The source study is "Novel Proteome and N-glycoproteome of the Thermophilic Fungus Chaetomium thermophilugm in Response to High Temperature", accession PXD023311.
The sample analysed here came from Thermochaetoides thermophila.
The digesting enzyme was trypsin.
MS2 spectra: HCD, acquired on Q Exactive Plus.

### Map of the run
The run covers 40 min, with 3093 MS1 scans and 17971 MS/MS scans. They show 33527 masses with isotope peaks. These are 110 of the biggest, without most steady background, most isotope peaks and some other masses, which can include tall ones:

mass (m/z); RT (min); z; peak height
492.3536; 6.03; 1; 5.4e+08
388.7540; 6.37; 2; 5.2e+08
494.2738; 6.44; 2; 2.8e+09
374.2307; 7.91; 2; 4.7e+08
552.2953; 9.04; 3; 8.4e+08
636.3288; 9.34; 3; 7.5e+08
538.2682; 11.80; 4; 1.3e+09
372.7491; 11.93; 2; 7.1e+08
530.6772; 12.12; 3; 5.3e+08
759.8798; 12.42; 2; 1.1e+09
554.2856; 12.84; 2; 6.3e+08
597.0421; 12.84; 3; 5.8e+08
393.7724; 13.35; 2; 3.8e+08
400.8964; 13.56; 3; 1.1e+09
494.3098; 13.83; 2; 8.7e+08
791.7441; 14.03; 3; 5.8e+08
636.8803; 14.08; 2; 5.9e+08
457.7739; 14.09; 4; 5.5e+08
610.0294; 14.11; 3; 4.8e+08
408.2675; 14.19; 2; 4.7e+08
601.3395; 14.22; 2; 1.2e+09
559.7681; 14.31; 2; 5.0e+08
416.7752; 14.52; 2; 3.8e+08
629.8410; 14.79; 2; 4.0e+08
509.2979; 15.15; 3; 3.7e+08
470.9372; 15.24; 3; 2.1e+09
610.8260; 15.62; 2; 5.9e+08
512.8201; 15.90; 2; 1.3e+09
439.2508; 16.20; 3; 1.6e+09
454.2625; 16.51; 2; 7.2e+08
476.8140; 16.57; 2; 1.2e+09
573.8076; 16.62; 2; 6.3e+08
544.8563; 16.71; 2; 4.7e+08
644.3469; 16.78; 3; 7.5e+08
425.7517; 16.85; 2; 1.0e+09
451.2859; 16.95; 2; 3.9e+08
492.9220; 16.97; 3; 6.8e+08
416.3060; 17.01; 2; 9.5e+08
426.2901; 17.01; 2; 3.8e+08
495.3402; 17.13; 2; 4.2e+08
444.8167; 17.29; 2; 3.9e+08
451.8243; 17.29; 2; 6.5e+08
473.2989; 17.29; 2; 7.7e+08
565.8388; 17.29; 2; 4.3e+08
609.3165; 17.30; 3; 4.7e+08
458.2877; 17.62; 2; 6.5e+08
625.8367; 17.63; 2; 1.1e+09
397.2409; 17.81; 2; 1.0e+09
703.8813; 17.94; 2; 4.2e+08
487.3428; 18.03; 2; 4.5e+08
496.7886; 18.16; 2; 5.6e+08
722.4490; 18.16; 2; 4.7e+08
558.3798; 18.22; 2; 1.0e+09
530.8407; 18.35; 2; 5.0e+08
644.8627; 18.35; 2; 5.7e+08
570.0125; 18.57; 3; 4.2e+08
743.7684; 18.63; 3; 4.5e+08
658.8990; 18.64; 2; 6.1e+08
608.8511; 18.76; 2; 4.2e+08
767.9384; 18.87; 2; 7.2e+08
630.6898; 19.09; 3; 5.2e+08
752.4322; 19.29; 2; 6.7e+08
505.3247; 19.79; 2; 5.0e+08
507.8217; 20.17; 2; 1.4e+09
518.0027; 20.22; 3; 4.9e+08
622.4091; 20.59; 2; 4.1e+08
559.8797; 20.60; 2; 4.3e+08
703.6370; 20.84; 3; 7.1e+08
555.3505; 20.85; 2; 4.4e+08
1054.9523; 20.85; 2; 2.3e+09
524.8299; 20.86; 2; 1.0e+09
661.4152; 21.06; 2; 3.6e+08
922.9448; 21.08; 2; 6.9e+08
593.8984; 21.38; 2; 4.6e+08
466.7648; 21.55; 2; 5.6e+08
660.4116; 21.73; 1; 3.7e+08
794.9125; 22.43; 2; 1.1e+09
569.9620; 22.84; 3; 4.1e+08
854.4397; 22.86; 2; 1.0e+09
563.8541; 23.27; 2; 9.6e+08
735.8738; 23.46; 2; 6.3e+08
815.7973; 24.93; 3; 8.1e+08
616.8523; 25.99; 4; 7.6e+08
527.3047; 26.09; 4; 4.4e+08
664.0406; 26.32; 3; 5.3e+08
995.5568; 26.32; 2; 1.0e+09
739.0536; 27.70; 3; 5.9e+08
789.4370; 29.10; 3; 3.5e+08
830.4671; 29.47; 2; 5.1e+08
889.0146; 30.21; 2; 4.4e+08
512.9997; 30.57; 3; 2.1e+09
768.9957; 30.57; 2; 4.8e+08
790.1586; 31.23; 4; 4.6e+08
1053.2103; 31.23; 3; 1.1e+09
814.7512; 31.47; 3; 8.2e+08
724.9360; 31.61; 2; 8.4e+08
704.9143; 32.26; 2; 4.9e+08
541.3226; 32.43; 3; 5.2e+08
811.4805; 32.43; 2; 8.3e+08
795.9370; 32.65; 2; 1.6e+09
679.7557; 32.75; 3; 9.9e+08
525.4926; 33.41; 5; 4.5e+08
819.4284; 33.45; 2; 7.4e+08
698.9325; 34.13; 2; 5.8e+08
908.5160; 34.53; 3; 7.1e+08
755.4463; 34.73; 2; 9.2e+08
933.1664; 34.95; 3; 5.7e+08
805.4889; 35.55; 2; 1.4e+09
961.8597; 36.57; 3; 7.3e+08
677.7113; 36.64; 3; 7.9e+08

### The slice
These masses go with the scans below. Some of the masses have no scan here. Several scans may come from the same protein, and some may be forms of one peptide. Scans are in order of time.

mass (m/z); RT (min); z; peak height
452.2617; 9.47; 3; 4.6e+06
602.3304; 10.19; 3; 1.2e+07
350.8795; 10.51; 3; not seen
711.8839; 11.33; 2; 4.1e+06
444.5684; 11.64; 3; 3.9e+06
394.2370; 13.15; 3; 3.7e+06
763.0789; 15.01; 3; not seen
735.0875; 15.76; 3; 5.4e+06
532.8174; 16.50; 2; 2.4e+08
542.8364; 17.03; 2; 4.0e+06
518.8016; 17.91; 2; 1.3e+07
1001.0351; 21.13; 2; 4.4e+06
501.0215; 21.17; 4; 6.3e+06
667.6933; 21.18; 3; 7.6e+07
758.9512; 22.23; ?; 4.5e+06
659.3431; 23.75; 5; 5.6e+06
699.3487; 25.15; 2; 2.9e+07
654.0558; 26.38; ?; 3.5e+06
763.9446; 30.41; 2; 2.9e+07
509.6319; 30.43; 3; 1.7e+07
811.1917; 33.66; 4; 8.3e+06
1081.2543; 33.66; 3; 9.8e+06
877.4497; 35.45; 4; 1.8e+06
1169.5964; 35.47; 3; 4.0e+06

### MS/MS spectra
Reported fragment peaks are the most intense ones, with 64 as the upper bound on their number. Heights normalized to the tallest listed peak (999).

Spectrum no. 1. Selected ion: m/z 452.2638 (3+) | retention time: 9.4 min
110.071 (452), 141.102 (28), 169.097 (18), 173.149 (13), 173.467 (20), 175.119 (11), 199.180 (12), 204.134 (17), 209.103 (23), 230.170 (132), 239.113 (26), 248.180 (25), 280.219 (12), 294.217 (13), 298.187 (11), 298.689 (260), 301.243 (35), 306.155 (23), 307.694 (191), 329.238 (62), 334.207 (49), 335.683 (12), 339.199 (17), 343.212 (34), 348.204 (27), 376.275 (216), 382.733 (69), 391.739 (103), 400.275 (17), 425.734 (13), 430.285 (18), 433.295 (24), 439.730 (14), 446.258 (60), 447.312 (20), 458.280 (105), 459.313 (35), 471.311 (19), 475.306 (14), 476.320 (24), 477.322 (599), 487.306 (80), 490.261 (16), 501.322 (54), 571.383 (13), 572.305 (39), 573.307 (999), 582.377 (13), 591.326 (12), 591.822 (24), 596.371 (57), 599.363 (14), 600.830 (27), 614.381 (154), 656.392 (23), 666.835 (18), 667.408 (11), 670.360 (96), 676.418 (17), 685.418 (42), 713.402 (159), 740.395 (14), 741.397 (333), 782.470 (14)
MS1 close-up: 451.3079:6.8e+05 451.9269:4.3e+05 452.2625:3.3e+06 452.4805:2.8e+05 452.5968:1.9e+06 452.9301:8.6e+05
Peptide: (tmt)-VEDPAHTK(tmt), 90%
Protein: Uncharacterized protein (CTHT_0019920, G0S371, Chaetomium thermophilum)
Identified fragments: 110.071 is imm. H | 141.102 is int(PA-CO) | 169.097 is int(PA) | 209.103 is int(AH) | 230.170 is whole tag | 239.113 is int(HT) | 298.689 is y3-H2O²⁺ | 301.243 is a1 | 306.155 is int(PAH) | 307.694 is y3²⁺ | 329.238 is b1 | 334.207 is y4-H2O²⁺ | 343.212 is y4²⁺ | 376.275 is y1 | 382.733 is y5-H2O²⁺ | 391.739 is y5²⁺ | 430.285 is a2 | 439.730 is b6²⁺ | 446.258 is parent-H2O³⁺ | 458.280 is b2 | 459.313 is y2-H2O | 477.322 is y2 | 573.307 is b3 | 596.371 is y3-H2O | 614.381 is y3 | 667.408 is y4-H2O | 670.360 is b4 | 685.418 is y4 | 713.402 is a5 | 741.397 is b5 | 782.470 is y5

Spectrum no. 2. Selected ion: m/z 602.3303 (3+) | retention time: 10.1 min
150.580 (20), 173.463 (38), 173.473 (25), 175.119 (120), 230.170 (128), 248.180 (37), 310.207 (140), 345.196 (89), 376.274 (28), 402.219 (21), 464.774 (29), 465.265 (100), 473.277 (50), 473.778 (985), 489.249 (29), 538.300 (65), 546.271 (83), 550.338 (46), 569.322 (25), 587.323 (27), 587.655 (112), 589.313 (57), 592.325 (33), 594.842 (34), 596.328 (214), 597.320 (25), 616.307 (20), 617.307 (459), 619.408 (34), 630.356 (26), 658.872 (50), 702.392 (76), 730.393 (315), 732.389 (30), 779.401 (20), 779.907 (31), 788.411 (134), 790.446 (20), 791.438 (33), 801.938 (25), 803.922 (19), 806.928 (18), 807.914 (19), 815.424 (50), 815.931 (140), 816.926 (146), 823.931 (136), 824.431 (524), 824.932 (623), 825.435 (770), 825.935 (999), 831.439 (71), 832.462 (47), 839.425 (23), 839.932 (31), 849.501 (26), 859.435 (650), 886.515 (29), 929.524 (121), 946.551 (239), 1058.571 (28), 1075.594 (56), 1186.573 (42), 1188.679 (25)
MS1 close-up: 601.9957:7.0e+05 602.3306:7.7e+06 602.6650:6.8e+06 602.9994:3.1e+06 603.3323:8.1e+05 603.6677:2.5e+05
Peptide: (tmt)-DGSGAIEPTESK(tmt)R, 99%
Protein: Coatomer subunit alpha (CTHT_0049000, G0SB59, Chaetomium thermophilum)
Identified fragments: 175.119 is y1 | 230.170 is whole tag | 310.207 is y3²⁺ | 345.196 is b1 | 402.219 is b2 | 464.774 is y6-H2O²⁺ | 465.265 is y6-NH3²⁺ | 473.778 is y6²⁺ | 489.249 is b3 | 538.300 is y7²⁺ | 546.271 is b4 | 589.313 is a5 | 594.842 is y8²⁺ | 596.328 is parent-H2O³⁺ | 617.307 is b5 | 619.408 is y3 | 630.356 is y9²⁺ | 658.872 is y10²⁺ | 702.392 is y11²⁺ | 730.393 is b6 | 806.928 is b12-H2O²⁺ | 815.931 is b12²⁺ | 831.439 is a7 | 849.501 is y5 | 859.435 is b7 | 929.524 is y6-NH3 | 946.551 is y6 | 1058.571 is y7-NH3 | 1075.594 is y7 | 1186.573 is b10 | 1188.679 is y8

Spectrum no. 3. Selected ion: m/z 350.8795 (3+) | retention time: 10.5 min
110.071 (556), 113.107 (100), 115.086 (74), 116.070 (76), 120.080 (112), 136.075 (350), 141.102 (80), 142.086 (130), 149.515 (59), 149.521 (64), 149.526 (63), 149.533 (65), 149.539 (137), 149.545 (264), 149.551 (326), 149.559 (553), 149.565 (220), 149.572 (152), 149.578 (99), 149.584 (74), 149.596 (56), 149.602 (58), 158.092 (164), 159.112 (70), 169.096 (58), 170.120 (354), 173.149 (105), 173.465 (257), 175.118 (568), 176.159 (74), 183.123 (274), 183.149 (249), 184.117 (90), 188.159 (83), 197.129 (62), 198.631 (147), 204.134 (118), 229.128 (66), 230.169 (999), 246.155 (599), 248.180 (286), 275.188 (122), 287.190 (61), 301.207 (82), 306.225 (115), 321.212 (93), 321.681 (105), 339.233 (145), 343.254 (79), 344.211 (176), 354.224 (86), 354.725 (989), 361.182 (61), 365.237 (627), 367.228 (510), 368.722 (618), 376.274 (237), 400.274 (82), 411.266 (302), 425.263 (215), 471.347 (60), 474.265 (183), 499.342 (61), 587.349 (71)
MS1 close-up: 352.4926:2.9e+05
Peptide: (tmt)-HPILDAR, 99%
Protein: EKC/KEOPS complex subunit BUD32 (CTHT_0051010, G0SD98, Chaetomium thermophilum)
Identified fragments: 110.071 is imm. H | 158.092 is y1-NH3 | 175.118 is y1 | 184.117 is b1²⁺ | 229.128 is y2-NH3 | 230.169 is whole tag | 246.155 is y2 | 339.233 is a1 | 361.182 is y3 | 367.228 is b1 | 474.265 is y4 | 587.349 is y5

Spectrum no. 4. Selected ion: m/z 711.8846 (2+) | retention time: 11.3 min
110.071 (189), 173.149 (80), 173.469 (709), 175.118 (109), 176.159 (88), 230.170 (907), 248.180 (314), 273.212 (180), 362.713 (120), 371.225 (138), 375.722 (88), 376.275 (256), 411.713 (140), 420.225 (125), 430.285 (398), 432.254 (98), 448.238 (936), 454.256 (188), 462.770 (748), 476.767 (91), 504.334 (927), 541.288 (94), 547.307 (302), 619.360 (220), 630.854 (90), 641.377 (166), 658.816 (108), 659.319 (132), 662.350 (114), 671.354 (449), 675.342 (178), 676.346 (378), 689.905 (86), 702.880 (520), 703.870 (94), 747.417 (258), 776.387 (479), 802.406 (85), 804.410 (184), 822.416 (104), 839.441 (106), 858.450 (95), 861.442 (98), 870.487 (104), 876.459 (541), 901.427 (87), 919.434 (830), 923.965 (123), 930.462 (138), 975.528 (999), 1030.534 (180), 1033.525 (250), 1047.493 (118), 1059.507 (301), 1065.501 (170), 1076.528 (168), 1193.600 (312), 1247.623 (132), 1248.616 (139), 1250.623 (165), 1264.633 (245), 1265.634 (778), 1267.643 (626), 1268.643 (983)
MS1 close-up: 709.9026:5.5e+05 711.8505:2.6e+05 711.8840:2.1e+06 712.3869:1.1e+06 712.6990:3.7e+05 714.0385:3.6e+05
Peptide: (tmt)-W(diox)VEQDQK(tmt), 90%
Protein: Alpha-aminoadipate reductase (CTHT_0055440, G0SC05, Chaetomium thermophilum)
Identified fragments: 230.170 is whole tag | 376.275 is y1 | 448.238 is b1 | 504.334 is y2 | 547.307 is b2 | 619.360 is y3 | 676.346 is b3 | 702.880 is parent-H2O²⁺ | 747.417 is y4 | 804.410 is b4 | 858.450 is y5-H2O | 876.459 is y5 | 901.427 is b5-H2O | 919.434 is b5 | 975.528 is y6 | 1047.493 is b6

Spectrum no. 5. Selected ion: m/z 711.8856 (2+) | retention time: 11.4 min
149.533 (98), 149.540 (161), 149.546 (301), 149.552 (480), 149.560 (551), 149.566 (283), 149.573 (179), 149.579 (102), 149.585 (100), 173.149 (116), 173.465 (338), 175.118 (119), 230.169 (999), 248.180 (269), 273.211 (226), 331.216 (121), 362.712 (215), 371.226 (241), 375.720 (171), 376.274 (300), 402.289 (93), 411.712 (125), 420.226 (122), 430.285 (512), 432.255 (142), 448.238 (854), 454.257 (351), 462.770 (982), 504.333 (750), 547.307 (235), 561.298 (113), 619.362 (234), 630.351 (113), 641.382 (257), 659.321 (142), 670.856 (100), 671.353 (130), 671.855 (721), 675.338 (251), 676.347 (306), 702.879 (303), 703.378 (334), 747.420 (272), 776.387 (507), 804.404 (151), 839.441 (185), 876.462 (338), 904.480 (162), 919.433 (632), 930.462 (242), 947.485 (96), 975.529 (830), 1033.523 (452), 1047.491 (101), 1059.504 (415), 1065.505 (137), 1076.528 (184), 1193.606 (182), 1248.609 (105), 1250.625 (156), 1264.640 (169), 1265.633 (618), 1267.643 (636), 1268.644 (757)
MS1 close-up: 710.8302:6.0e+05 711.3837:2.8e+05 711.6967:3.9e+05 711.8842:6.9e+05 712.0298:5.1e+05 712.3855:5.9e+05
Same precursor as scan 4 and at about the same time. Shared peaks include that scan's b5, b6, y1, y2, y3, y4, y5 and y6.
Peptide: (tmt)-W(diox)VEQDQK(tmt), 90%
Protein: Alpha-aminoadipate reductase (CTHT_0055440, G0SC05, Chaetomium thermophilum)
Identified fragments: 230.169 is whole tag | 376.274 is y1 | 448.238 is b1 | 504.333 is y2 | 547.307 is b2 | 619.362 is y3 | 676.347 is b3 | 702.879 is parent-H2O²⁺ | 703.378 is parent-H2O²⁺ 13C | 747.420 is y4 | 804.404 is b4 | 876.462 is y5 | 919.433 is b5 | 975.529 is y6 | 1047.491 is b6

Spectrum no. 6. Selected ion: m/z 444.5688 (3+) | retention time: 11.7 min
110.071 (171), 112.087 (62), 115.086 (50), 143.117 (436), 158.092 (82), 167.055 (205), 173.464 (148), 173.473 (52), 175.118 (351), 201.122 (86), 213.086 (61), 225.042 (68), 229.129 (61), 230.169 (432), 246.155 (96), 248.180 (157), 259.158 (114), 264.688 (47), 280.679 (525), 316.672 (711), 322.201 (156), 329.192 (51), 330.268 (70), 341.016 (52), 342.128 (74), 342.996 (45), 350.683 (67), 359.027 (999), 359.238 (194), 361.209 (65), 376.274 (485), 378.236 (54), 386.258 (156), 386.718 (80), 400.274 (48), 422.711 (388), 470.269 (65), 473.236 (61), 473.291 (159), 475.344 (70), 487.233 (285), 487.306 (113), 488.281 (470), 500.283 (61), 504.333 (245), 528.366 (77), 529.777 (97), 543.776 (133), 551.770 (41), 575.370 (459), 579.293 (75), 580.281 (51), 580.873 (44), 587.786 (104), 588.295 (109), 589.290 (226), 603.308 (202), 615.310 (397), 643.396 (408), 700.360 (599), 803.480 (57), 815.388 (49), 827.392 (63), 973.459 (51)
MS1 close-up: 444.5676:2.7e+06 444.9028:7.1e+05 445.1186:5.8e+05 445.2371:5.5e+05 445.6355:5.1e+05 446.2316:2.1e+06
Peptide: (tmt)-MRDPDELAR, 99%
Protein: Uncharacterized protein (CTHT_0054660, G0SBS9, Chaetomium thermophilum)
Identified fragments: 112.087 is imm. R-NH3 | 158.092 is y1-NH3 | 175.118 is y1 | 229.129 is y2-NH3 | 230.169 is whole tag | 246.155 is y2 | 259.158 is b2²⁺ | 316.672 is b3²⁺ | 342.128 is int(PDE) | 350.683 is y6²⁺ | 359.238 is y3 | 361.209 is b1 | 422.711 is b5²⁺ | 470.269 is y4-H2O | 487.233 is b6²⁺ | 488.281 is y4 | 500.283 is b2-NH3 | 543.776 is b7²⁺ | 579.293 is b8²⁺ | 603.308 is y5 | 615.310 is b3-NH3 | 700.360 is y6 | 815.388 is y7 | 827.392 is b5-NH3 | 973.459 is b6

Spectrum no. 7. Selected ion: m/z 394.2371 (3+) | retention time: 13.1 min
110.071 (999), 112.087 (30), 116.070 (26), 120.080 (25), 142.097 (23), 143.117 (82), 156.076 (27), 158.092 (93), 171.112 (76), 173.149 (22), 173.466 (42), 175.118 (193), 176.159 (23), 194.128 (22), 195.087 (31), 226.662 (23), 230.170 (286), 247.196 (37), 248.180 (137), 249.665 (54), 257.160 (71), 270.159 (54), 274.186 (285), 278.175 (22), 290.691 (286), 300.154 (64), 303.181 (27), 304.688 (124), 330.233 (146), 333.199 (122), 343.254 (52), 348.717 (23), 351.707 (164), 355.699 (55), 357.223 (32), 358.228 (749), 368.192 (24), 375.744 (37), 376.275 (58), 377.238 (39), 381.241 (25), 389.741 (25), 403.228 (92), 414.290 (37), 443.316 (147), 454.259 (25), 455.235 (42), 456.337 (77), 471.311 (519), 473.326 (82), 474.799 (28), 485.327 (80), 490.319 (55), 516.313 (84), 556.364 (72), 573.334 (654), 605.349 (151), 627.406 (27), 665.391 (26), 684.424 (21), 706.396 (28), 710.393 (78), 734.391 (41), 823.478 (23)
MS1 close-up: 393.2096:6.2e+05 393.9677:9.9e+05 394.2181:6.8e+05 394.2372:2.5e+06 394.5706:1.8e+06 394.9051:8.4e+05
Peptide: (tmt)-QLHGLEVR, 99%
Protein: Zn(2)-C6 fungal-type domain-containing protein (CTHT_0055390, G0SC00, Chaetomium thermophilum)
Identified fragments: 110.071 is imm. H | 112.087 is imm. R-NH3 | 143.117 is int(GL-CO) | 158.092 is y1-NH3 | 171.112 is int(GL) | 175.118 is y1 | 195.087 is int(HG) | 230.170 is whole tag | 257.160 is y2-NH3 | 274.186 is y2 | 300.154 is int(GLE) | 304.688 is b3²⁺ | 330.233 is a1 | 333.199 is b4²⁺ | 355.699 is y6²⁺ | 358.228 is b1 | 389.741 is b5²⁺ | 403.228 is y3 | 443.316 is a2 | 454.259 is b6²⁺ | 471.311 is b2 | 516.313 is y4 | 573.334 is y5 | 665.391 is b4 | 710.393 is y6 | 823.478 is y7

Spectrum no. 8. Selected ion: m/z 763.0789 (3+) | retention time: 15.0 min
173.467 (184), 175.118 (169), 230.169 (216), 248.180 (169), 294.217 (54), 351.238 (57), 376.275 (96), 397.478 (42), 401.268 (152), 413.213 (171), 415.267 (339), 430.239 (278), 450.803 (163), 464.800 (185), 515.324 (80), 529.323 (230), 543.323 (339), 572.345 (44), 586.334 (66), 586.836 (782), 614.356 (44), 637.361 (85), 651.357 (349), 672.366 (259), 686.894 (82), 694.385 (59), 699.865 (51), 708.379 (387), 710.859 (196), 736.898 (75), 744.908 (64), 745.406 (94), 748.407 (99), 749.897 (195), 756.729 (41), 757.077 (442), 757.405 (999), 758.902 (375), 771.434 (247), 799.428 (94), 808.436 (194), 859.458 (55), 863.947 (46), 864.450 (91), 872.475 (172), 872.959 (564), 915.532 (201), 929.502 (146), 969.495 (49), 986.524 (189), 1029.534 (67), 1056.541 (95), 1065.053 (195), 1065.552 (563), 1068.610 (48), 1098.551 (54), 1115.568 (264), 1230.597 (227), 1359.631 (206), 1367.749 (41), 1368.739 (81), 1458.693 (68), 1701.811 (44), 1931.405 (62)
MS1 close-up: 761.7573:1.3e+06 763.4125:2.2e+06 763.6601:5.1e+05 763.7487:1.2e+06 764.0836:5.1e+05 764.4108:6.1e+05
Peptide: (tmt)-K(tmt)NQVEDENTVELPSAR, 99%
Protein: Putative ADP-ribosylation factor (CTHT_0022370, G0S432, Chaetomium thermophilum)
Identified fragments: 175.118 is y1 | 230.169 is whole tag | 294.217 is b1²⁺ | 351.238 is b2²⁺ | 413.213 is y4-NH3 | 415.267 is b3²⁺ | 430.239 is y4 | 464.800 is b4²⁺ | 529.323 is b5²⁺ | 543.323 is y5 | 586.836 is b6²⁺ | 651.357 is b7²⁺ | 672.366 is y6 | 699.865 is b8-NH3²⁺ | 708.379 is b8²⁺ | 749.897 is b9-H2O²⁺ | 757.077 is parent-H2O³⁺ | 757.405 is parent-NH3³⁺ | 758.902 is b9²⁺ | 771.434 is y7 | 799.428 is b10-H2O²⁺ | 808.436 is b10²⁺ | 863.947 is b11-H2O²⁺ | 864.450 is b11-NH3²⁺ | 872.475 is y8 | 872.959 is b11²⁺ | 929.502 is b12²⁺ | 969.495 is y9-NH3 | 986.524 is y9 | 1115.568 is y10 | 1230.597 is y11 | 1359.631 is y12 | 1458.693 is y13

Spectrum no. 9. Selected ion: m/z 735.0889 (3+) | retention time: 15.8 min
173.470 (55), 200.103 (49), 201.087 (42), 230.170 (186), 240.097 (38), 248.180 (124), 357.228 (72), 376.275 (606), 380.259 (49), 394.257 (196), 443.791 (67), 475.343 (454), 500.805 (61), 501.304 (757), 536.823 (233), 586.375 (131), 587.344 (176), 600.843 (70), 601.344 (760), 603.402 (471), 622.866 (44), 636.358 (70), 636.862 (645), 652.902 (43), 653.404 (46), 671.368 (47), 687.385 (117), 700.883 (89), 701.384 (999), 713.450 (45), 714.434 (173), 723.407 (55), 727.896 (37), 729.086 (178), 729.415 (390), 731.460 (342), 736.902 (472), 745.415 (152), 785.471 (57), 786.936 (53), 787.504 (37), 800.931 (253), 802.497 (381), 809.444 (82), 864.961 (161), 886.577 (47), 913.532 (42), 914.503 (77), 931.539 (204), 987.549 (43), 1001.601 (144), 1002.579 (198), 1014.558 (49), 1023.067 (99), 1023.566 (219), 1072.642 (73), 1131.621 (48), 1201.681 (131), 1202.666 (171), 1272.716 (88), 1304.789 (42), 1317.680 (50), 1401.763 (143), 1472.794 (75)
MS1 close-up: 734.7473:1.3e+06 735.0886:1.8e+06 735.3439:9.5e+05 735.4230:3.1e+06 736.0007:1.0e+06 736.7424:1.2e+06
Peptide: (tmt)-K(tmt)AEVDAEAEAQQVK(tmt), 99%
Protein: DNA damage-binding protein CMR1 (CTHT_0049270, G0SB86, Chaetomium thermophilum)
Identified fragments: 200.103 is int(AQ) | 201.087 is int(AE) | 230.170 is whole tag | 376.275 is y1 | 394.257 is b3²⁺ | 443.791 is b4²⁺ | 475.343 is y2 | 501.304 is b5²⁺ | 536.823 is b6²⁺ | 586.375 is y3-NH3 | 601.344 is b7²⁺ | 603.402 is y3 | 636.862 is b8²⁺ | 701.384 is b9²⁺ | 713.450 is y4-H2O | 714.434 is y4-NH3 | 727.896 is b10-H2O²⁺ | 729.086 is parent-H2O³⁺ | 729.415 is parent-NH3³⁺ | 731.460 is y4 | 736.902 is b10²⁺ | 785.471 is y5-NH3 | 787.504 is b3 | 800.931 is b11²⁺ | 802.497 is y5 | 864.961 is b12²⁺ | 886.577 is b4 | 913.532 is y6-H2O | 914.503 is b13²⁺ | 931.539 is y6 | 1001.601 is b5 | 1002.579 is y7 | 1072.642 is b6 | 1131.621 is y8 | 1201.681 is b7 | 1202.666 is y9 | 1272.716 is b8 | 1317.680 is y10 | 1401.763 is b9 | 1472.794 is b10

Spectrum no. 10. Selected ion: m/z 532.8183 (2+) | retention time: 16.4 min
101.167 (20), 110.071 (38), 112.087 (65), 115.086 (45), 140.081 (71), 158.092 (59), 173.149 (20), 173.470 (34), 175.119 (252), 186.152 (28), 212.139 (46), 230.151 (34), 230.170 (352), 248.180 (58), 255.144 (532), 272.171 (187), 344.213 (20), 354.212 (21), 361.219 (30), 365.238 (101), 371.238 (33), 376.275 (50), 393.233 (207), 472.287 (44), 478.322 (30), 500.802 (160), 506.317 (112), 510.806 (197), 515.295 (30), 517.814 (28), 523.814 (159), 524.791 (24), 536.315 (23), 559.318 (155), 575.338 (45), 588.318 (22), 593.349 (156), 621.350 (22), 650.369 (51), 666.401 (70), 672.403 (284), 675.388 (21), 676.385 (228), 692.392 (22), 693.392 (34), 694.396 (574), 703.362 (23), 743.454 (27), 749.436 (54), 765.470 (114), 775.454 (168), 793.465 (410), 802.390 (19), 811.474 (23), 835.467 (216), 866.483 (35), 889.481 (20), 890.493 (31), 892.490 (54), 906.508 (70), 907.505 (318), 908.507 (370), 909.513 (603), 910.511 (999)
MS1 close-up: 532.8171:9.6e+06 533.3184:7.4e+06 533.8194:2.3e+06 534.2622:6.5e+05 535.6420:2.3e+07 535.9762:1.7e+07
Peptide: (tmt)-YLSTVPR, 99%
Protein: Ribosomal protein L37 (CTHT_0011850, G0S101, Chaetomium thermophilum)
Identified fragments: 112.087 is imm. R-NH3 | 158.092 is y1-NH3 | 175.119 is y1 | 230.170 is whole tag | 255.144 is y2-NH3 | 272.171 is y2 | 354.212 is y3-NH3 | 365.238 is a1 | 371.238 is y3 | 393.233 is b1 | 472.287 is y4 | 478.322 is a2 | 506.317 is b2 | 523.814 is parent-H2O²⁺ | 559.318 is y5 | 575.338 is b3-H2O | 593.349 is b3 | 666.401 is a4 | 672.403 is y6 | 676.385 is b4-H2O | 694.396 is b4 | 765.470 is a5 | 775.454 is b5-H2O | 793.465 is b5

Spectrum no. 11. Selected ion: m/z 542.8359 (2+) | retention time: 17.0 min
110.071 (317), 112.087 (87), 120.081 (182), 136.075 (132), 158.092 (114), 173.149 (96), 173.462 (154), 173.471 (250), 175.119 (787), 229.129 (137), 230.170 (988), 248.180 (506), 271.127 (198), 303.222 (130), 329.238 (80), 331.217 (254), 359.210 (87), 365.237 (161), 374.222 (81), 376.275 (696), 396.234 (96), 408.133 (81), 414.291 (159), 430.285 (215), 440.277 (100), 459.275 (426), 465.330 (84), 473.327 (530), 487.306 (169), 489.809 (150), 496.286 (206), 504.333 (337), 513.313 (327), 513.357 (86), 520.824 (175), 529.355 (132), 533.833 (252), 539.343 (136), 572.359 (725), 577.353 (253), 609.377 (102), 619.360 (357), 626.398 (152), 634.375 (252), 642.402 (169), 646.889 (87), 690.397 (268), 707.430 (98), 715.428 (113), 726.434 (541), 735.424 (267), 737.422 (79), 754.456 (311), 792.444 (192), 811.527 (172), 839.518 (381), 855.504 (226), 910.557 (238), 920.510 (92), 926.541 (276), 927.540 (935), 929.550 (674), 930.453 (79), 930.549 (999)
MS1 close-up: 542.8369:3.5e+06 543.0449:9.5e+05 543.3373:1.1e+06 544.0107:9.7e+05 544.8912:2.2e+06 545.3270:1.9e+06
Peptide: (tmt)-TQLPGLAR, 99%
Protein: Putative ADP-ribosylation factor (CTHT_0022370, G0S432, Chaetomium thermophilum)
Identified fragments: 112.087 is imm. R-NH3 | 158.092 is y1-NH3 | 175.119 is y1 | 229.129 is y2-NH3 | 230.170 is whole tag | 303.222 is a1 | 331.217 is b1 | 459.275 is b2 | 496.286 is y5-NH3 | 513.313 is y5 | 533.833 is parent-H2O²⁺ | 572.359 is b3 | 626.398 is y6 | 726.434 is b5 | 754.456 is y7 | 811.527 is a6 | 839.518 is b6 | 910.557 is b7

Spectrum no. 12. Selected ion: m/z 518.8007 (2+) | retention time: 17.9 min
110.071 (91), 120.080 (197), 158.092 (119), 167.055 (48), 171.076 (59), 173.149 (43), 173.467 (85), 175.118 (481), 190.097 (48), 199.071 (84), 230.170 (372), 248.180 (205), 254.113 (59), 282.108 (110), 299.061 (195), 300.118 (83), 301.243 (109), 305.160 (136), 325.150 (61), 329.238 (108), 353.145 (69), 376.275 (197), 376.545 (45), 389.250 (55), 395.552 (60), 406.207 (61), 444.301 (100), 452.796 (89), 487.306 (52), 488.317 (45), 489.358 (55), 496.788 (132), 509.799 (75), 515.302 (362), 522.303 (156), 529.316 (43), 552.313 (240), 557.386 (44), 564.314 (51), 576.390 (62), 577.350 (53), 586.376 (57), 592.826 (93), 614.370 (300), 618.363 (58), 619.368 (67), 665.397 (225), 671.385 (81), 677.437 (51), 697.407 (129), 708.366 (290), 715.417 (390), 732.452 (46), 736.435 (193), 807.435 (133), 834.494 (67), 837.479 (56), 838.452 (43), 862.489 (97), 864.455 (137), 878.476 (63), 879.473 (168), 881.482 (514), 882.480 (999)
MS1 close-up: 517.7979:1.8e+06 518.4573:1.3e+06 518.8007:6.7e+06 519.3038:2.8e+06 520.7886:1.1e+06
Peptide: (tmt)-VGEVTFR, 98%
Protein: Uncharacterized protein (CTHT_0019920, G0S371, Chaetomium thermophilum)
Identified fragments: 120.080 is imm. F | 158.092 is y1-NH3 | 175.118 is y1 | 230.170 is whole tag | 301.243 is a1 | 305.160 is y2-NH3 | 329.238 is b1 | 406.207 is y3-NH3 | 487.306 is a3 | 509.799 is parent-H2O²⁺ | 515.302 is b3 | 522.303 is y4 | 586.376 is a4 | 614.370 is b4 | 697.407 is b5-H2O | 708.366 is y6 | 715.417 is b5 | 834.494 is a6 | 862.489 is b6

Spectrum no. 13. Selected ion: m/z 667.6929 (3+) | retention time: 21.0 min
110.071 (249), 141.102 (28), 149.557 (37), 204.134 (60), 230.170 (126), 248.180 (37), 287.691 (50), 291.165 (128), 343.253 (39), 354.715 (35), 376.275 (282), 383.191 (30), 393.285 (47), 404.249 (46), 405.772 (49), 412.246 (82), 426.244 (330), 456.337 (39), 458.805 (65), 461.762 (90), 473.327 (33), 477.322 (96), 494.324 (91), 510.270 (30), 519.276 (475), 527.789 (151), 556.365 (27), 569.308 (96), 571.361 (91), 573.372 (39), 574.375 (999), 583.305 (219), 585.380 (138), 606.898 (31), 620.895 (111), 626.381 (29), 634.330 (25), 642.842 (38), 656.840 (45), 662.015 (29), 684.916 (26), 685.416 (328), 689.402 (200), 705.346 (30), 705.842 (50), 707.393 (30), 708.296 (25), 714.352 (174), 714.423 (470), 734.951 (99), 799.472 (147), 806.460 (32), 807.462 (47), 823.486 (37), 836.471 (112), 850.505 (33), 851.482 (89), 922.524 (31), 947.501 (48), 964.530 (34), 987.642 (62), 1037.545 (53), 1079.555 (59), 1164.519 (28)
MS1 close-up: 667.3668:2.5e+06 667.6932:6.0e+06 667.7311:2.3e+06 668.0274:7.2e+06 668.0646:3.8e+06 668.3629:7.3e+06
Peptide: (tmt)-LLEEHADQFDPTK(tmt), 99%
Protein: NADH-ubiquinone oxidoreductase-like protein (CTHT_0029890, G0S8H4, Chaetomium thermophilum)
Identified fragments: 110.071 is imm. H | 230.170 is whole tag | 287.691 is y3²⁺ | 343.253 is b1 | 376.275 is y1 | 426.244 is b5²⁺ | 456.337 is b2 | 461.762 is b6²⁺ | 477.322 is y2 | 510.270 is b7-H2O²⁺ | 519.276 is b7²⁺ | 556.365 is y3-H2O | 574.375 is y3 | 583.305 is b8²⁺ | 585.380 is b3 | 656.840 is b9²⁺ | 662.015 is parent-NH3³⁺ | 689.402 is y4 | 705.346 is b10-H2O²⁺ | 705.842 is b10-NH3²⁺ | 714.352 is b10²⁺ | 714.423 is b4 | 823.486 is a5 | 836.471 is y5 | 851.482 is b5 | 922.524 is b6 | 947.501 is y6-NH3 | 964.530 is y6 | 1037.545 is b7 | 1079.555 is y7

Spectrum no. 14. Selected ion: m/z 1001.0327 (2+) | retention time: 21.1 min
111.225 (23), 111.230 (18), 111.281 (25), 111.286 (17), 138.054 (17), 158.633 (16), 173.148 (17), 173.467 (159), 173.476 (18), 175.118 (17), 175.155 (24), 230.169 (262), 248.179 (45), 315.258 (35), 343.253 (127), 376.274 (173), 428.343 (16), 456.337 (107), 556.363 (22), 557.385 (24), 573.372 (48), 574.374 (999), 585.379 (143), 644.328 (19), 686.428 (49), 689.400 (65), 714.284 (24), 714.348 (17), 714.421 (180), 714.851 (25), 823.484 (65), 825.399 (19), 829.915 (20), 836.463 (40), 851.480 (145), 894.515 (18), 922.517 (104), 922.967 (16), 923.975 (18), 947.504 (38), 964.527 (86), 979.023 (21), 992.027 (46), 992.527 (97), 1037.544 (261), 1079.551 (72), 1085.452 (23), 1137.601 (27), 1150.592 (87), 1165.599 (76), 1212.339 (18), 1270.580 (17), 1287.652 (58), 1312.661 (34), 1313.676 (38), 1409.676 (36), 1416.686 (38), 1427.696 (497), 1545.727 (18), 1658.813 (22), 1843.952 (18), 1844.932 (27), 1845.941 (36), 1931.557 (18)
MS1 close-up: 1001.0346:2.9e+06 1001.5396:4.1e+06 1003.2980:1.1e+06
The same neutral mass as scan 13, in a different charge state and at about the same time. Shared peaks include that scan's b7, b10²⁺, y1, y3, y4, y5, y6 and y7.
Peptide: (tmt)-LLEEHADQFDPTK(tmt), 99%
Protein: NADH-ubiquinone oxidoreductase-like protein (CTHT_0029890, G0S8H4, Chaetomium thermophilum)
Identified fragments: 230.169 is whole tag | 315.258 is a1 | 343.253 is b1 | 376.274 is y1 | 428.343 is a2 | 456.337 is b2 | 556.363 is y3-H2O | 557.385 is a3 | 574.374 is y3 | 585.379 is b3 | 644.328 is y9²⁺ | 686.428 is a4 | 689.400 is y4 | 714.348 is b10²⁺ | 714.421 is b4 | 714.851 is b10²⁺ 13C | 823.484 is a5 | 829.915 is y12²⁺ | 836.463 is y5 | 851.480 is b5 | 894.515 is a6 | 922.517 is b6 | 947.504 is y6-NH3 | 964.527 is y6 | 992.027 is parent-H2O²⁺ | 992.527 is parent-NH3²⁺ | 1037.544 is b7 | 1079.551 is y7 | 1137.601 is a8 | 1150.592 is y8 | 1165.599 is b8 | 1287.652 is y9 | 1312.661 is b9 | 1409.676 is b10-H2O | 1416.686 is y10 | 1427.696 is b10 | 1545.727 is y11 | 1658.813 is y12

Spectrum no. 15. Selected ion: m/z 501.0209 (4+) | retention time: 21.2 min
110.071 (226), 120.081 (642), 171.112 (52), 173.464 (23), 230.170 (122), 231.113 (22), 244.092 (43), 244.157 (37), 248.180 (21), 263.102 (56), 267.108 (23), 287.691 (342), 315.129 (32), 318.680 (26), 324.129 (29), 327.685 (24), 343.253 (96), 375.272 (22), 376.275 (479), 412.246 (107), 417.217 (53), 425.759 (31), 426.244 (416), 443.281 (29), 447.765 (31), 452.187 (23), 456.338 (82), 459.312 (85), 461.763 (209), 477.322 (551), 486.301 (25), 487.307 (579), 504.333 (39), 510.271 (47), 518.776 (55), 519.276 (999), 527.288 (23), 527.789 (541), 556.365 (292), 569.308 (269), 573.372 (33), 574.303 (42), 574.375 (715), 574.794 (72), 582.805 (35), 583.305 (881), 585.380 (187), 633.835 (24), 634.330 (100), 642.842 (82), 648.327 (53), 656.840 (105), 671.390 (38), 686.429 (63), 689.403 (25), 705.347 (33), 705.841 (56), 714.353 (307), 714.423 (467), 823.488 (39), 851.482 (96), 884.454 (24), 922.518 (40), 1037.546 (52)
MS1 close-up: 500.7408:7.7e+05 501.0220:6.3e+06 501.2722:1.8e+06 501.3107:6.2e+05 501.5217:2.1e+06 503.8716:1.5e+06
Same neutral mass as scan 13, in a different charge state and at about the same time. Recurring here: scan 13's b8²⁺, b9²⁺, b10²⁺, y1, y2, y3, y3²⁺ and y4.
Peptide: (tmt)-LLEEHADQFDPTK(tmt), 99%
Protein: NADH-ubiquinone oxidoreductase-like protein (CTHT_0029890, G0S8H4, Chaetomium thermophilum)
Identified fragments: 110.071 is imm. H | 120.081 is imm. F | 230.170 is whole tag | 244.092 is int(DQ) | 263.102 is int(FD) | 267.108 is int(EH) | 287.691 is y3²⁺ | 315.129 is int(ADQ) | 324.129 is int(HAD) | 343.253 is b1 | 376.275 is y1 | 426.244 is b5²⁺ | 452.187 is int(HADQ) | 456.338 is b2 | 459.312 is y2-H2O | 461.763 is b6²⁺ | 477.322 is y2 | 510.271 is b7-H2O²⁺ | 519.276 is b7²⁺ | 556.365 is y3-H2O | 574.303 is b8-H2O²⁺ | 574.375 is y3 | 574.794 is b8-NH3²⁺ | 583.305 is b8²⁺ | 585.380 is b3 | 648.327 is b9-NH3²⁺ | 656.840 is b9²⁺ | 671.390 is y4-H2O | 686.429 is a4 | 689.403 is y4 | 705.347 is b10-H2O²⁺ | 705.841 is b10-NH3²⁺ | 714.353 is b10²⁺ | 714.423 is b4 | 823.488 is a5 | 851.482 is b5 | 922.518 is b6 | 1037.546 is b7

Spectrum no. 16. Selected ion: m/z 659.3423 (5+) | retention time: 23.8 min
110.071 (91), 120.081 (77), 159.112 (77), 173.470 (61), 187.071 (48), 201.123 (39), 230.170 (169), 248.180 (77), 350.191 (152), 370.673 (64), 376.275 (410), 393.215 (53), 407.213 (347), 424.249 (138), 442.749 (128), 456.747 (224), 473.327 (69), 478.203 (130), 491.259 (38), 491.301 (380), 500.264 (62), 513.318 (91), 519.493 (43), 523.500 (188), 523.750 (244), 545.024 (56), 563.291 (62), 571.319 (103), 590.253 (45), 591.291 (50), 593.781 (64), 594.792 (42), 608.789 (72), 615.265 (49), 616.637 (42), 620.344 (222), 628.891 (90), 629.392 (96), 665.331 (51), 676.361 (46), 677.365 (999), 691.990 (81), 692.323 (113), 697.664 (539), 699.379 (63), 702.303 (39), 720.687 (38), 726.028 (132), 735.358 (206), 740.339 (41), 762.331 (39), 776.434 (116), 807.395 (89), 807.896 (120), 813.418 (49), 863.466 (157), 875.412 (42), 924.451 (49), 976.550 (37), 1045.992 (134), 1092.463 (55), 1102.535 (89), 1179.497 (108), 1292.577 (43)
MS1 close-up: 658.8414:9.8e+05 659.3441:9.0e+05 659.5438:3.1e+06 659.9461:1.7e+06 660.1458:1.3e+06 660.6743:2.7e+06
Peptide: (tmt)-GHFQNVSGC(cam)LFHPHQDLILSVGEDK(tmt), 99%
Protein: Coatomer subunit alpha (CTHT_0049000, G0SB59, Chaetomium thermophilum)
Identified fragments: 110.071 is imm. H | 120.081 is imm. F | 187.071 is int(GE) | 201.123 is int(LS) | 230.170 is whole tag | 350.191 is b4²⁺ | 376.275 is y1 | 407.213 is b5²⁺ | 424.249 is b2 | 456.747 is b6²⁺ | 478.203 is int(PHQD) | 491.259 is b7-H2O²⁺ | 491.301 is y2 | 500.264 is b7²⁺ | 571.319 is b3 | 591.291 is int(PHQDL) | 608.789 is b9²⁺ | 616.637 is b14³⁺ | 620.344 is y3 | 665.331 is b10²⁺ | 677.365 is y4 | 697.664 is b16³⁺ | 699.379 is b4 | 735.358 is b17³⁺ | 776.434 is y5 | 807.395 is b12²⁺ | 807.896 is b12²⁺ 13C | 813.418 is b5 | 863.466 is y6 | 924.451 is b14²⁺ | 976.550 is y7 | 1045.992 is b16²⁺ | 1102.535 is b17²⁺

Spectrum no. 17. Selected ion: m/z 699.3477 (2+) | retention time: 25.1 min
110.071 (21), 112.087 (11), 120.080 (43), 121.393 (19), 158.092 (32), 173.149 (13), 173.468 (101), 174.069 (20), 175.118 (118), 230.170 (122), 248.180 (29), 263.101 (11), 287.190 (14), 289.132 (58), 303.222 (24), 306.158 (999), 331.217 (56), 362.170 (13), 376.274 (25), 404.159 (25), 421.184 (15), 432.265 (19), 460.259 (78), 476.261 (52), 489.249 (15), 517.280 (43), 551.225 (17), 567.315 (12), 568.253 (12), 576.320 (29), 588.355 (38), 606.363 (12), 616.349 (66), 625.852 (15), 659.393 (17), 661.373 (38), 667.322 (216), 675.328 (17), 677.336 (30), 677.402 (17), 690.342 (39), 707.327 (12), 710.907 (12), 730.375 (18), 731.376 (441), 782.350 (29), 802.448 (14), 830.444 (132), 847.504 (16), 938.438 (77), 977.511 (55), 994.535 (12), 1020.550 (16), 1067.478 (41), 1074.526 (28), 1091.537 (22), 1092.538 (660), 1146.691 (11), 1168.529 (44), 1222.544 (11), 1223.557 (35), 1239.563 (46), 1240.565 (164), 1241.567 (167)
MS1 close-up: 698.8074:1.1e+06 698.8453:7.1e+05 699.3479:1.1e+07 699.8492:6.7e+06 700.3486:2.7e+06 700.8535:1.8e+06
Peptide: (tmt)-TEGVDVFDMR, 99%
Protein: Cytochrome c oxidase subunit 4, mitochondrial (CTHT_0072400, G0SFW7, Chaetomium thermophilum)
Identified fragments: 112.087 is imm. R-NH3 | 120.080 is imm. F | 158.092 is y1-NH3 | 175.118 is y1 | 230.170 is whole tag | 263.101 is int(FD) | 289.132 is y2-NH3 | 303.222 is a1 | 306.158 is y2 | 331.217 is b1 | 362.170 is int(DVF) | 404.159 is y3-NH3 | 421.184 is y3 | 432.265 is a2 | 460.259 is b2 | 517.280 is b3 | 551.225 is y4-NH3 | 568.253 is y4 | 588.355 is a4 | 616.349 is b4 | 667.322 is y5 | 690.342 is parent-H2O²⁺ | 731.376 is b5 | 782.350 is y6 | 802.448 is a6 | 830.444 is b6 | 938.438 is y8 | 977.511 is b7 | 1067.478 is y9 | 1074.526 is b8-H2O | 1092.538 is b8

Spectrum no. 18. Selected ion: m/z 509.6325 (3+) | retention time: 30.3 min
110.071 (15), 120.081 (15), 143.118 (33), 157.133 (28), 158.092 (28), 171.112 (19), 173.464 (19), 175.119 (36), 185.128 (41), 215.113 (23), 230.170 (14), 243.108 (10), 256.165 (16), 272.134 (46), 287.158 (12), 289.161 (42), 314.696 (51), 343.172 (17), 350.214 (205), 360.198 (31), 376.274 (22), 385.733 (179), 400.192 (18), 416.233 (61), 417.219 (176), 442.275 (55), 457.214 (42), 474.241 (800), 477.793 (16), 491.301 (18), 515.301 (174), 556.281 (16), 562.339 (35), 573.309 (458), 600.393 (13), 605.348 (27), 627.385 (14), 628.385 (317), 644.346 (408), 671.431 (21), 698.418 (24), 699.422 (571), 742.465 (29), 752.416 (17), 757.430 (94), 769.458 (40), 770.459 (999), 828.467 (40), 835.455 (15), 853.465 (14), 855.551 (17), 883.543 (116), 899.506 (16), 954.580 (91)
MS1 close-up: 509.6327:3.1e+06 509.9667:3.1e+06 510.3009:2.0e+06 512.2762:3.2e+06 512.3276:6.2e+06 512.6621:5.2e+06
Peptide: (tmt)-ADVLAALAVGGAGGR, 99%
Protein: Alpha-aminoadipate reductase (CTHT_0055440, G0SC05, Chaetomium thermophilum)
Identified fragments: 143.118 is int(AV-CO) | 157.133 is int(LA-CO) | 158.092 is y1-NH3 | 171.112 is int(AV) | 175.119 is y1 | 185.128 is int(LA) | 215.113 is y2-NH3 | 230.170 is whole tag | 243.108 is int(GGAG) | 256.165 is int(LAA) | 272.134 is y3-NH3 | 287.158 is y7²⁺ | 289.161 is y3 | 343.172 is y4-NH3 | 360.198 is y4 | 400.192 is y5-NH3 | 416.233 is b2 | 417.219 is y5 | 457.214 is y6-NH3 | 474.241 is y6 | 515.301 is b3 | 556.281 is y7-NH3 | 573.309 is y7 | 600.393 is a4 | 628.385 is b4 | 644.346 is y8 | 671.431 is a5 | 699.422 is b5 | 742.465 is a6 | 757.430 is y9 | 770.459 is b6 | 828.467 is y10 | 855.551 is a7 | 883.543 is b7 | 899.506 is y11 | 954.580 is b8

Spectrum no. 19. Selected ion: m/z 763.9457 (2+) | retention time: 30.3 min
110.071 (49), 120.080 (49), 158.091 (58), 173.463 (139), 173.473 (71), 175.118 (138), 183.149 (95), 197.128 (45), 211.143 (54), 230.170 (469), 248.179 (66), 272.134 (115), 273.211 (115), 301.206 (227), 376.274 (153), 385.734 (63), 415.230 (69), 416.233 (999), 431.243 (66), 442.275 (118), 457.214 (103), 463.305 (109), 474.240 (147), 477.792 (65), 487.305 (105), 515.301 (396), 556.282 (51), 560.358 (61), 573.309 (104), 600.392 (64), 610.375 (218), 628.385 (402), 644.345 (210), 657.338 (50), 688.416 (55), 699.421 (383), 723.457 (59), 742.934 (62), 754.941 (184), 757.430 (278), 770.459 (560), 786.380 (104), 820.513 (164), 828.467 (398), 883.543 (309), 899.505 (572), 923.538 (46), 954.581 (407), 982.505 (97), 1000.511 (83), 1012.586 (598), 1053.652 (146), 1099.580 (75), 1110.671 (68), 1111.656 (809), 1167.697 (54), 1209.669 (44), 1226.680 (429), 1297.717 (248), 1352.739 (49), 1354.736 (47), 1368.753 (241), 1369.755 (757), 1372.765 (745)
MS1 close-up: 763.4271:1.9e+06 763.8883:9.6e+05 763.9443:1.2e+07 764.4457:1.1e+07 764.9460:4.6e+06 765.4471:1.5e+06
Same neutral mass as scan 18, at another charge and at about the same time. Shared peaks include scan 18's b8, y1, y6, y7, y8, y9, y10 and y11.
Peptide: (tmt)-ADVLAALAVGGAGGR, 99%
Protein: Alpha-aminoadipate reductase (CTHT_0055440, G0SC05, Chaetomium thermophilum)
Identified fragments: 158.091 is y1-NH3 | 175.118 is y1 | 230.170 is whole tag | 272.134 is y3-NH3 | 273.211 is a1 | 301.206 is b1 | 416.233 is b2 | 457.214 is y6-NH3 | 474.240 is y6 | 487.305 is a3 | 515.301 is b3 | 556.282 is y7-NH3 | 573.309 is y7 | 600.392 is a4 | 610.375 is b4-H2O | 628.385 is b4 | 644.345 is y8 | 699.421 is b5 | 754.941 is parent-H2O²⁺ | 757.430 is y9 | 770.459 is b6 | 828.467 is y10 | 883.543 is b7 | 899.505 is y11 | 954.581 is b8 | 1012.586 is y12 | 1053.652 is b9 | 1110.671 is b10 | 1111.656 is y13 | 1167.697 is b11 | 1226.680 is y14

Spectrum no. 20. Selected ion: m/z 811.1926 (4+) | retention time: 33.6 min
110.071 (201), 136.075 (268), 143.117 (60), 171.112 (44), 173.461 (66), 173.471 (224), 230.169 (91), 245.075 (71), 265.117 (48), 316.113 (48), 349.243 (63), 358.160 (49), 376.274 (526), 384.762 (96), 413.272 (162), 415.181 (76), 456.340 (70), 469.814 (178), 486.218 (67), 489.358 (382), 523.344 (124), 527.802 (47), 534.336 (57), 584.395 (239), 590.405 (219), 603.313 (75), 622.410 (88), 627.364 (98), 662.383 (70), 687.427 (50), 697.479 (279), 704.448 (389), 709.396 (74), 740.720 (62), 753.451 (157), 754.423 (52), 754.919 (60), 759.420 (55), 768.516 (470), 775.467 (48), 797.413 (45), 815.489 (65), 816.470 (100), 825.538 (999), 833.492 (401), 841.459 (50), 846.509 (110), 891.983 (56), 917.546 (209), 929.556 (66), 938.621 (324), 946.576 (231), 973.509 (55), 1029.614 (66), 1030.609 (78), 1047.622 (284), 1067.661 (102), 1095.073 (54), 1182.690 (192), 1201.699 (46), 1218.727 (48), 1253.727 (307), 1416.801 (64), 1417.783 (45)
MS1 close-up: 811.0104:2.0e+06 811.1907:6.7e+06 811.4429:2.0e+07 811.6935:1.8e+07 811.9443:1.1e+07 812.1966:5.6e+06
Peptide: (tmt)-FWVIAAHPEINLFAAGHDNGVMVFK(tmt), 90%
Protein: Coatomer subunit alpha (CTHT_0049000, G0SB59, Chaetomium thermophilum)
Identified fragments: 110.071 is imm. H | 230.169 is whole tag | 349.243 is a1 | 376.274 is y1 | 523.344 is y2 | 527.802 is b7²⁺ | 622.410 is y3 | 662.383 is b3 | 753.451 is y4 | 754.423 is b11²⁺ | 754.919 is b11²⁺ 13C | 775.467 is b4 | 797.413 is b20³⁺ | 846.509 is b5 | 917.546 is b6

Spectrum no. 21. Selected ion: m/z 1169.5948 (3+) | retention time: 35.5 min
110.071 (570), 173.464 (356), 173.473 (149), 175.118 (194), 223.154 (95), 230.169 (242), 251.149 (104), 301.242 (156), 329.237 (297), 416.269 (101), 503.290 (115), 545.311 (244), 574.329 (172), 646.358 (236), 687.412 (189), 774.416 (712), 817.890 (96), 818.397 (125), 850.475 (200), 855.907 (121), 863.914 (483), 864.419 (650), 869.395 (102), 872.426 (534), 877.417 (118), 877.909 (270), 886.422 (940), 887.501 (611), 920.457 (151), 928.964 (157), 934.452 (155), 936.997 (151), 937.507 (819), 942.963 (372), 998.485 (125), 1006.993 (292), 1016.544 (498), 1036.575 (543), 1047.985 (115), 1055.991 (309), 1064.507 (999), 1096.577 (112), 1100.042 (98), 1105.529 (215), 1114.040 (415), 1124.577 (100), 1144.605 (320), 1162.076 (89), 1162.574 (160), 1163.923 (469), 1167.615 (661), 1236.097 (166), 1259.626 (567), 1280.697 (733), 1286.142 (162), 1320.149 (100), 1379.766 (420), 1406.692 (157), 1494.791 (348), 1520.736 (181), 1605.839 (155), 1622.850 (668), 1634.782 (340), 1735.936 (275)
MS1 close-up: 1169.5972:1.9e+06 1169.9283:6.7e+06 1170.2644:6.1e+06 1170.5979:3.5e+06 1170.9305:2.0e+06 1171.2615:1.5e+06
Peptide: (tmt)-VSETQIEQDFNNHIQDVLMVSYLANTIR, 99%
Protein: Eukaryotic translation initiation factor 3 subunit F (CTHT_0051990, G0SDJ3, Chaetomium thermophilum)
Identified fragments: 110.071 is imm. H | 175.118 is y1 | 223.154 is int(HI-CO) | 230.169 is whole tag | 251.149 is int(HI) | 301.242 is a1 | 329.237 is b1 | 416.269 is b2 | 503.290 is y4 | 545.311 is b3 | 574.329 is y5 | 646.358 is b4 | 687.412 is y6 | 774.416 is b5 | 850.475 is y7 | 877.417 is b13-H2O²⁺ | 877.909 is b13-NH3²⁺ | 886.422 is b13²⁺ | 887.501 is b6 | 934.452 is b14-NH3²⁺ | 936.997 is y16²⁺ | 937.507 is y8 | 942.963 is b14²⁺ | 998.485 is b15-NH3²⁺ | 1006.993 is b15²⁺ | 1016.544 is b7 | 1036.575 is y9 | 1055.991 is b16-NH3²⁺ | 1064.507 is b16²⁺ | 1105.529 is b17-NH3²⁺ | 1114.040 is b17²⁺ | 1124.577 is y19²⁺ | 1144.605 is b8 | 1162.076 is b18-NH3²⁺ | 1162.574 is b18-NH3²⁺ 13C | 1163.923 is parent-NH3³⁺ | 1167.615 is y10 | 1236.097 is b19²⁺ | 1259.626 is b9 | 1280.697 is y11 | 1320.149 is b21-H2O²⁺ | 1379.766 is y12 | 1406.692 is b10 | 1494.791 is y13 | 1520.736 is b11 | 1622.850 is y14 | 1634.782 is b12 | 1735.936 is y15

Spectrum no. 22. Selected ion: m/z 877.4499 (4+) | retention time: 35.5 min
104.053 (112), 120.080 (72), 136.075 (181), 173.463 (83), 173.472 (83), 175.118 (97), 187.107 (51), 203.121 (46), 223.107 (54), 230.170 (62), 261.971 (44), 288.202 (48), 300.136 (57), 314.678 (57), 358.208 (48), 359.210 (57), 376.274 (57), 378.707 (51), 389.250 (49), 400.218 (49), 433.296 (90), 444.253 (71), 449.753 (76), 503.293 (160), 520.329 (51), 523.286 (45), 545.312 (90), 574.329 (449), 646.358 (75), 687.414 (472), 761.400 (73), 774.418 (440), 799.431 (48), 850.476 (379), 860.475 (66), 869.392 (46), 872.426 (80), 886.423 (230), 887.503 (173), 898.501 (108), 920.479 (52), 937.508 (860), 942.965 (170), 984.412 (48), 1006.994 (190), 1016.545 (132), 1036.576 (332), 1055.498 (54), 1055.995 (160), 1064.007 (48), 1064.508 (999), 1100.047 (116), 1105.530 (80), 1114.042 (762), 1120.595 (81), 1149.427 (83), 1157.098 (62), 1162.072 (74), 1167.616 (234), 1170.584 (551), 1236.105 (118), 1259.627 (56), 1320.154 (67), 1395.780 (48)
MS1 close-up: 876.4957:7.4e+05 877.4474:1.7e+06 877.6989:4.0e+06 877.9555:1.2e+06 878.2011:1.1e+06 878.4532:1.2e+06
Same neutral mass as scan 21, in a different charge state and at about the same time. The peaks in common include scan 21's y1, y4, y5, y6, y7, y8, y9 and y10.
Peptide: (tmt)-VSETQIEQDFNNHIQDVLMVSYLANTIR, 99%
Protein: Eukaryotic translation initiation factor 3 subunit F (CTHT_0051990, G0SDJ3, Chaetomium thermophilum)
Identified fragments: 104.053 is imm. M | 120.080 is imm. F | 136.075 is imm. Y | 175.118 is y1 | 187.107 is int(VS) | 230.170 is whole tag | 288.202 is y2 | 389.250 is y3 | 400.218 is int(LANT) | 503.293 is y4 | 545.312 is b3 | 574.329 is y5 | 646.358 is b4 | 687.414 is y6 | 774.418 is b5 | 850.476 is y7 | 886.423 is b13²⁺ | 887.503 is b6 | 920.479 is y8-NH3 | 937.508 is y8 | 942.965 is b14²⁺ | 1006.994 is b15²⁺ | 1016.545 is b7 | 1036.576 is y9 | 1055.498 is b16-H2O²⁺ | 1055.995 is b16-NH3²⁺ | 1064.508 is b16²⁺ | 1105.530 is b17-NH3²⁺ | 1114.042 is b17²⁺ | 1162.072 is b18-NH3²⁺ | 1167.616 is y10 | 1170.584 is b18²⁺ | 1236.105 is b19²⁺ | 1259.627 is b9 | 1320.154 is b21-H2O²⁺

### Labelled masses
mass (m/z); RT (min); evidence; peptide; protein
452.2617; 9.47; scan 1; (tmt)-VEDPAHTK(tmt); Uncharacterized protein (G0S371)
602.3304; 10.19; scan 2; (tmt)-DGSGAIEPTESK(tmt)R; Coatomer subunit alpha (G0SB59)
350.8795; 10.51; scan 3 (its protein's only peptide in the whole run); (tmt)-HPILDAR; EKC/KEOPS complex subunit BUD32 (G0SD98) (rests on one peptide)
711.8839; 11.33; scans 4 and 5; (tmt)-W(diox)VEQDQK(tmt); Alpha-aminoadipate reductase (G0SC05)
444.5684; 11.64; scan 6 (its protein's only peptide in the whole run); (tmt)-MRDPDELAR; Uncharacterized protein (G0SBS9) (rests on one peptide)
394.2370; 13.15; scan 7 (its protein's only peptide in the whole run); (tmt)-QLHGLEVR; Zn(2)-C6 fungal-type domain-containing protein (G0SC00) (rests on one peptide)
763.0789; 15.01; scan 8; (tmt)-K(tmt)NQVEDENTVELPSAR; Putative ADP-ribosylation factor (G0S432)
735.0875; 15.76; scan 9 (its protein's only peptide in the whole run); (tmt)-K(tmt)AEVDAEAEAQQVK(tmt); DNA damage-binding protein CMR1 (G0SB86) (rests on one peptide)
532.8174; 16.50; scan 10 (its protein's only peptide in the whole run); (tmt)-YLSTVPR; Ribosomal protein L37 (G0S101) (rests on one peptide)
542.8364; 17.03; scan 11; (tmt)-TQLPGLAR; Putative ADP-ribosylation factor (G0S432)
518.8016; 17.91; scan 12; (tmt)-VGEVTFR; Uncharacterized protein (G0S371)
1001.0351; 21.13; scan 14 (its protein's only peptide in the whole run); (tmt)-LLEEHADQFDPTK(tmt); NADH-ubiquinone oxidoreductase-like protein (G0S8H4) (rests on one peptide)
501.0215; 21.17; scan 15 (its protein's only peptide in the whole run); (tmt)-LLEEHADQFDPTK(tmt); NADH-ubiquinone oxidoreductase-like protein (G0S8H4) (rests on one peptide)
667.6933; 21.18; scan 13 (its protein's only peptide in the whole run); (tmt)-LLEEHADQFDPTK(tmt); NADH-ubiquinone oxidoreductase-like protein (G0S8H4) (rests on one peptide)
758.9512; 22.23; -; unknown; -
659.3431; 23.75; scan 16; (tmt)-GHFQNVSGC(cam)LFHPHQDLILSVGEDK(tmt); Coatomer subunit alpha (G0SB59)
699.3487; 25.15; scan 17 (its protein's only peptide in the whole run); (tmt)-TEGVDVFDMR; Cytochrome c oxidase subunit 4, mitochondrial (G0SFW7) (rests on one peptide)
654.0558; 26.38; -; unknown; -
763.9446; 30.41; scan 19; (tmt)-ADVLAALAVGGAGGR; Alpha-aminoadipate reductase (G0SC05)
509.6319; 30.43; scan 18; (tmt)-ADVLAALAVGGAGGR; Alpha-aminoadipate reductase (G0SC05)
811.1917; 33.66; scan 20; (tmt)-FWVIAAHPEINLFAAGHDNGVMVFK(tmt); Coatomer subunit alpha (G0SB59)
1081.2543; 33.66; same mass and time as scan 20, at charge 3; (tmt)-FWVIAAHPEINLFAAGHDNGVMVFK(tmt); Coatomer subunit alpha (G0SB59)
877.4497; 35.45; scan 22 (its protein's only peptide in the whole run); (tmt)-VSETQIEQDFNNHIQDVLMVSYLANTIR; Eukaryotic translation initiation factor 3 subunit F (G0SDJ3) (rests on one peptide)
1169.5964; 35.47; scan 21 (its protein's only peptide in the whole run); (tmt)-VSETQIEQDFNNHIQDVLMVSYLANTIR; Eukaryotic translation initiation factor 3 subunit F (G0SDJ3) (rests on one peptide)

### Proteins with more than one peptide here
- Scans 1 and 12: 2 peptides of Uncharacterized protein (CTHT_0019920, G0S371, Chaetomium thermophilum). These scans cover residues 128-135 and 275-281 of its 306 residues.
- Scans 2, 16 and 20: 3 peptides of Coatomer subunit alpha (CTHT_0049000, G0SB59, Chaetomium thermophilum). These scans cover residues 252-276, 299-323 and 405-417 of its 1212 residues.
- Scans 4, 5, 18 and 19: 2 peptides of Alpha-aminoadipate reductase (CTHT_0055440, G0SC05, Chaetomium thermophilum). These scans cover residues 438-444 and 1156-1170 of its 1176 residues.
- Scans 8 and 11: 2 peptides of Putative ADP-ribosylation factor (CTHT_0022370, G0S432, Chaetomium thermophilum). These scans cover residues 392-415 of its 1801 residues.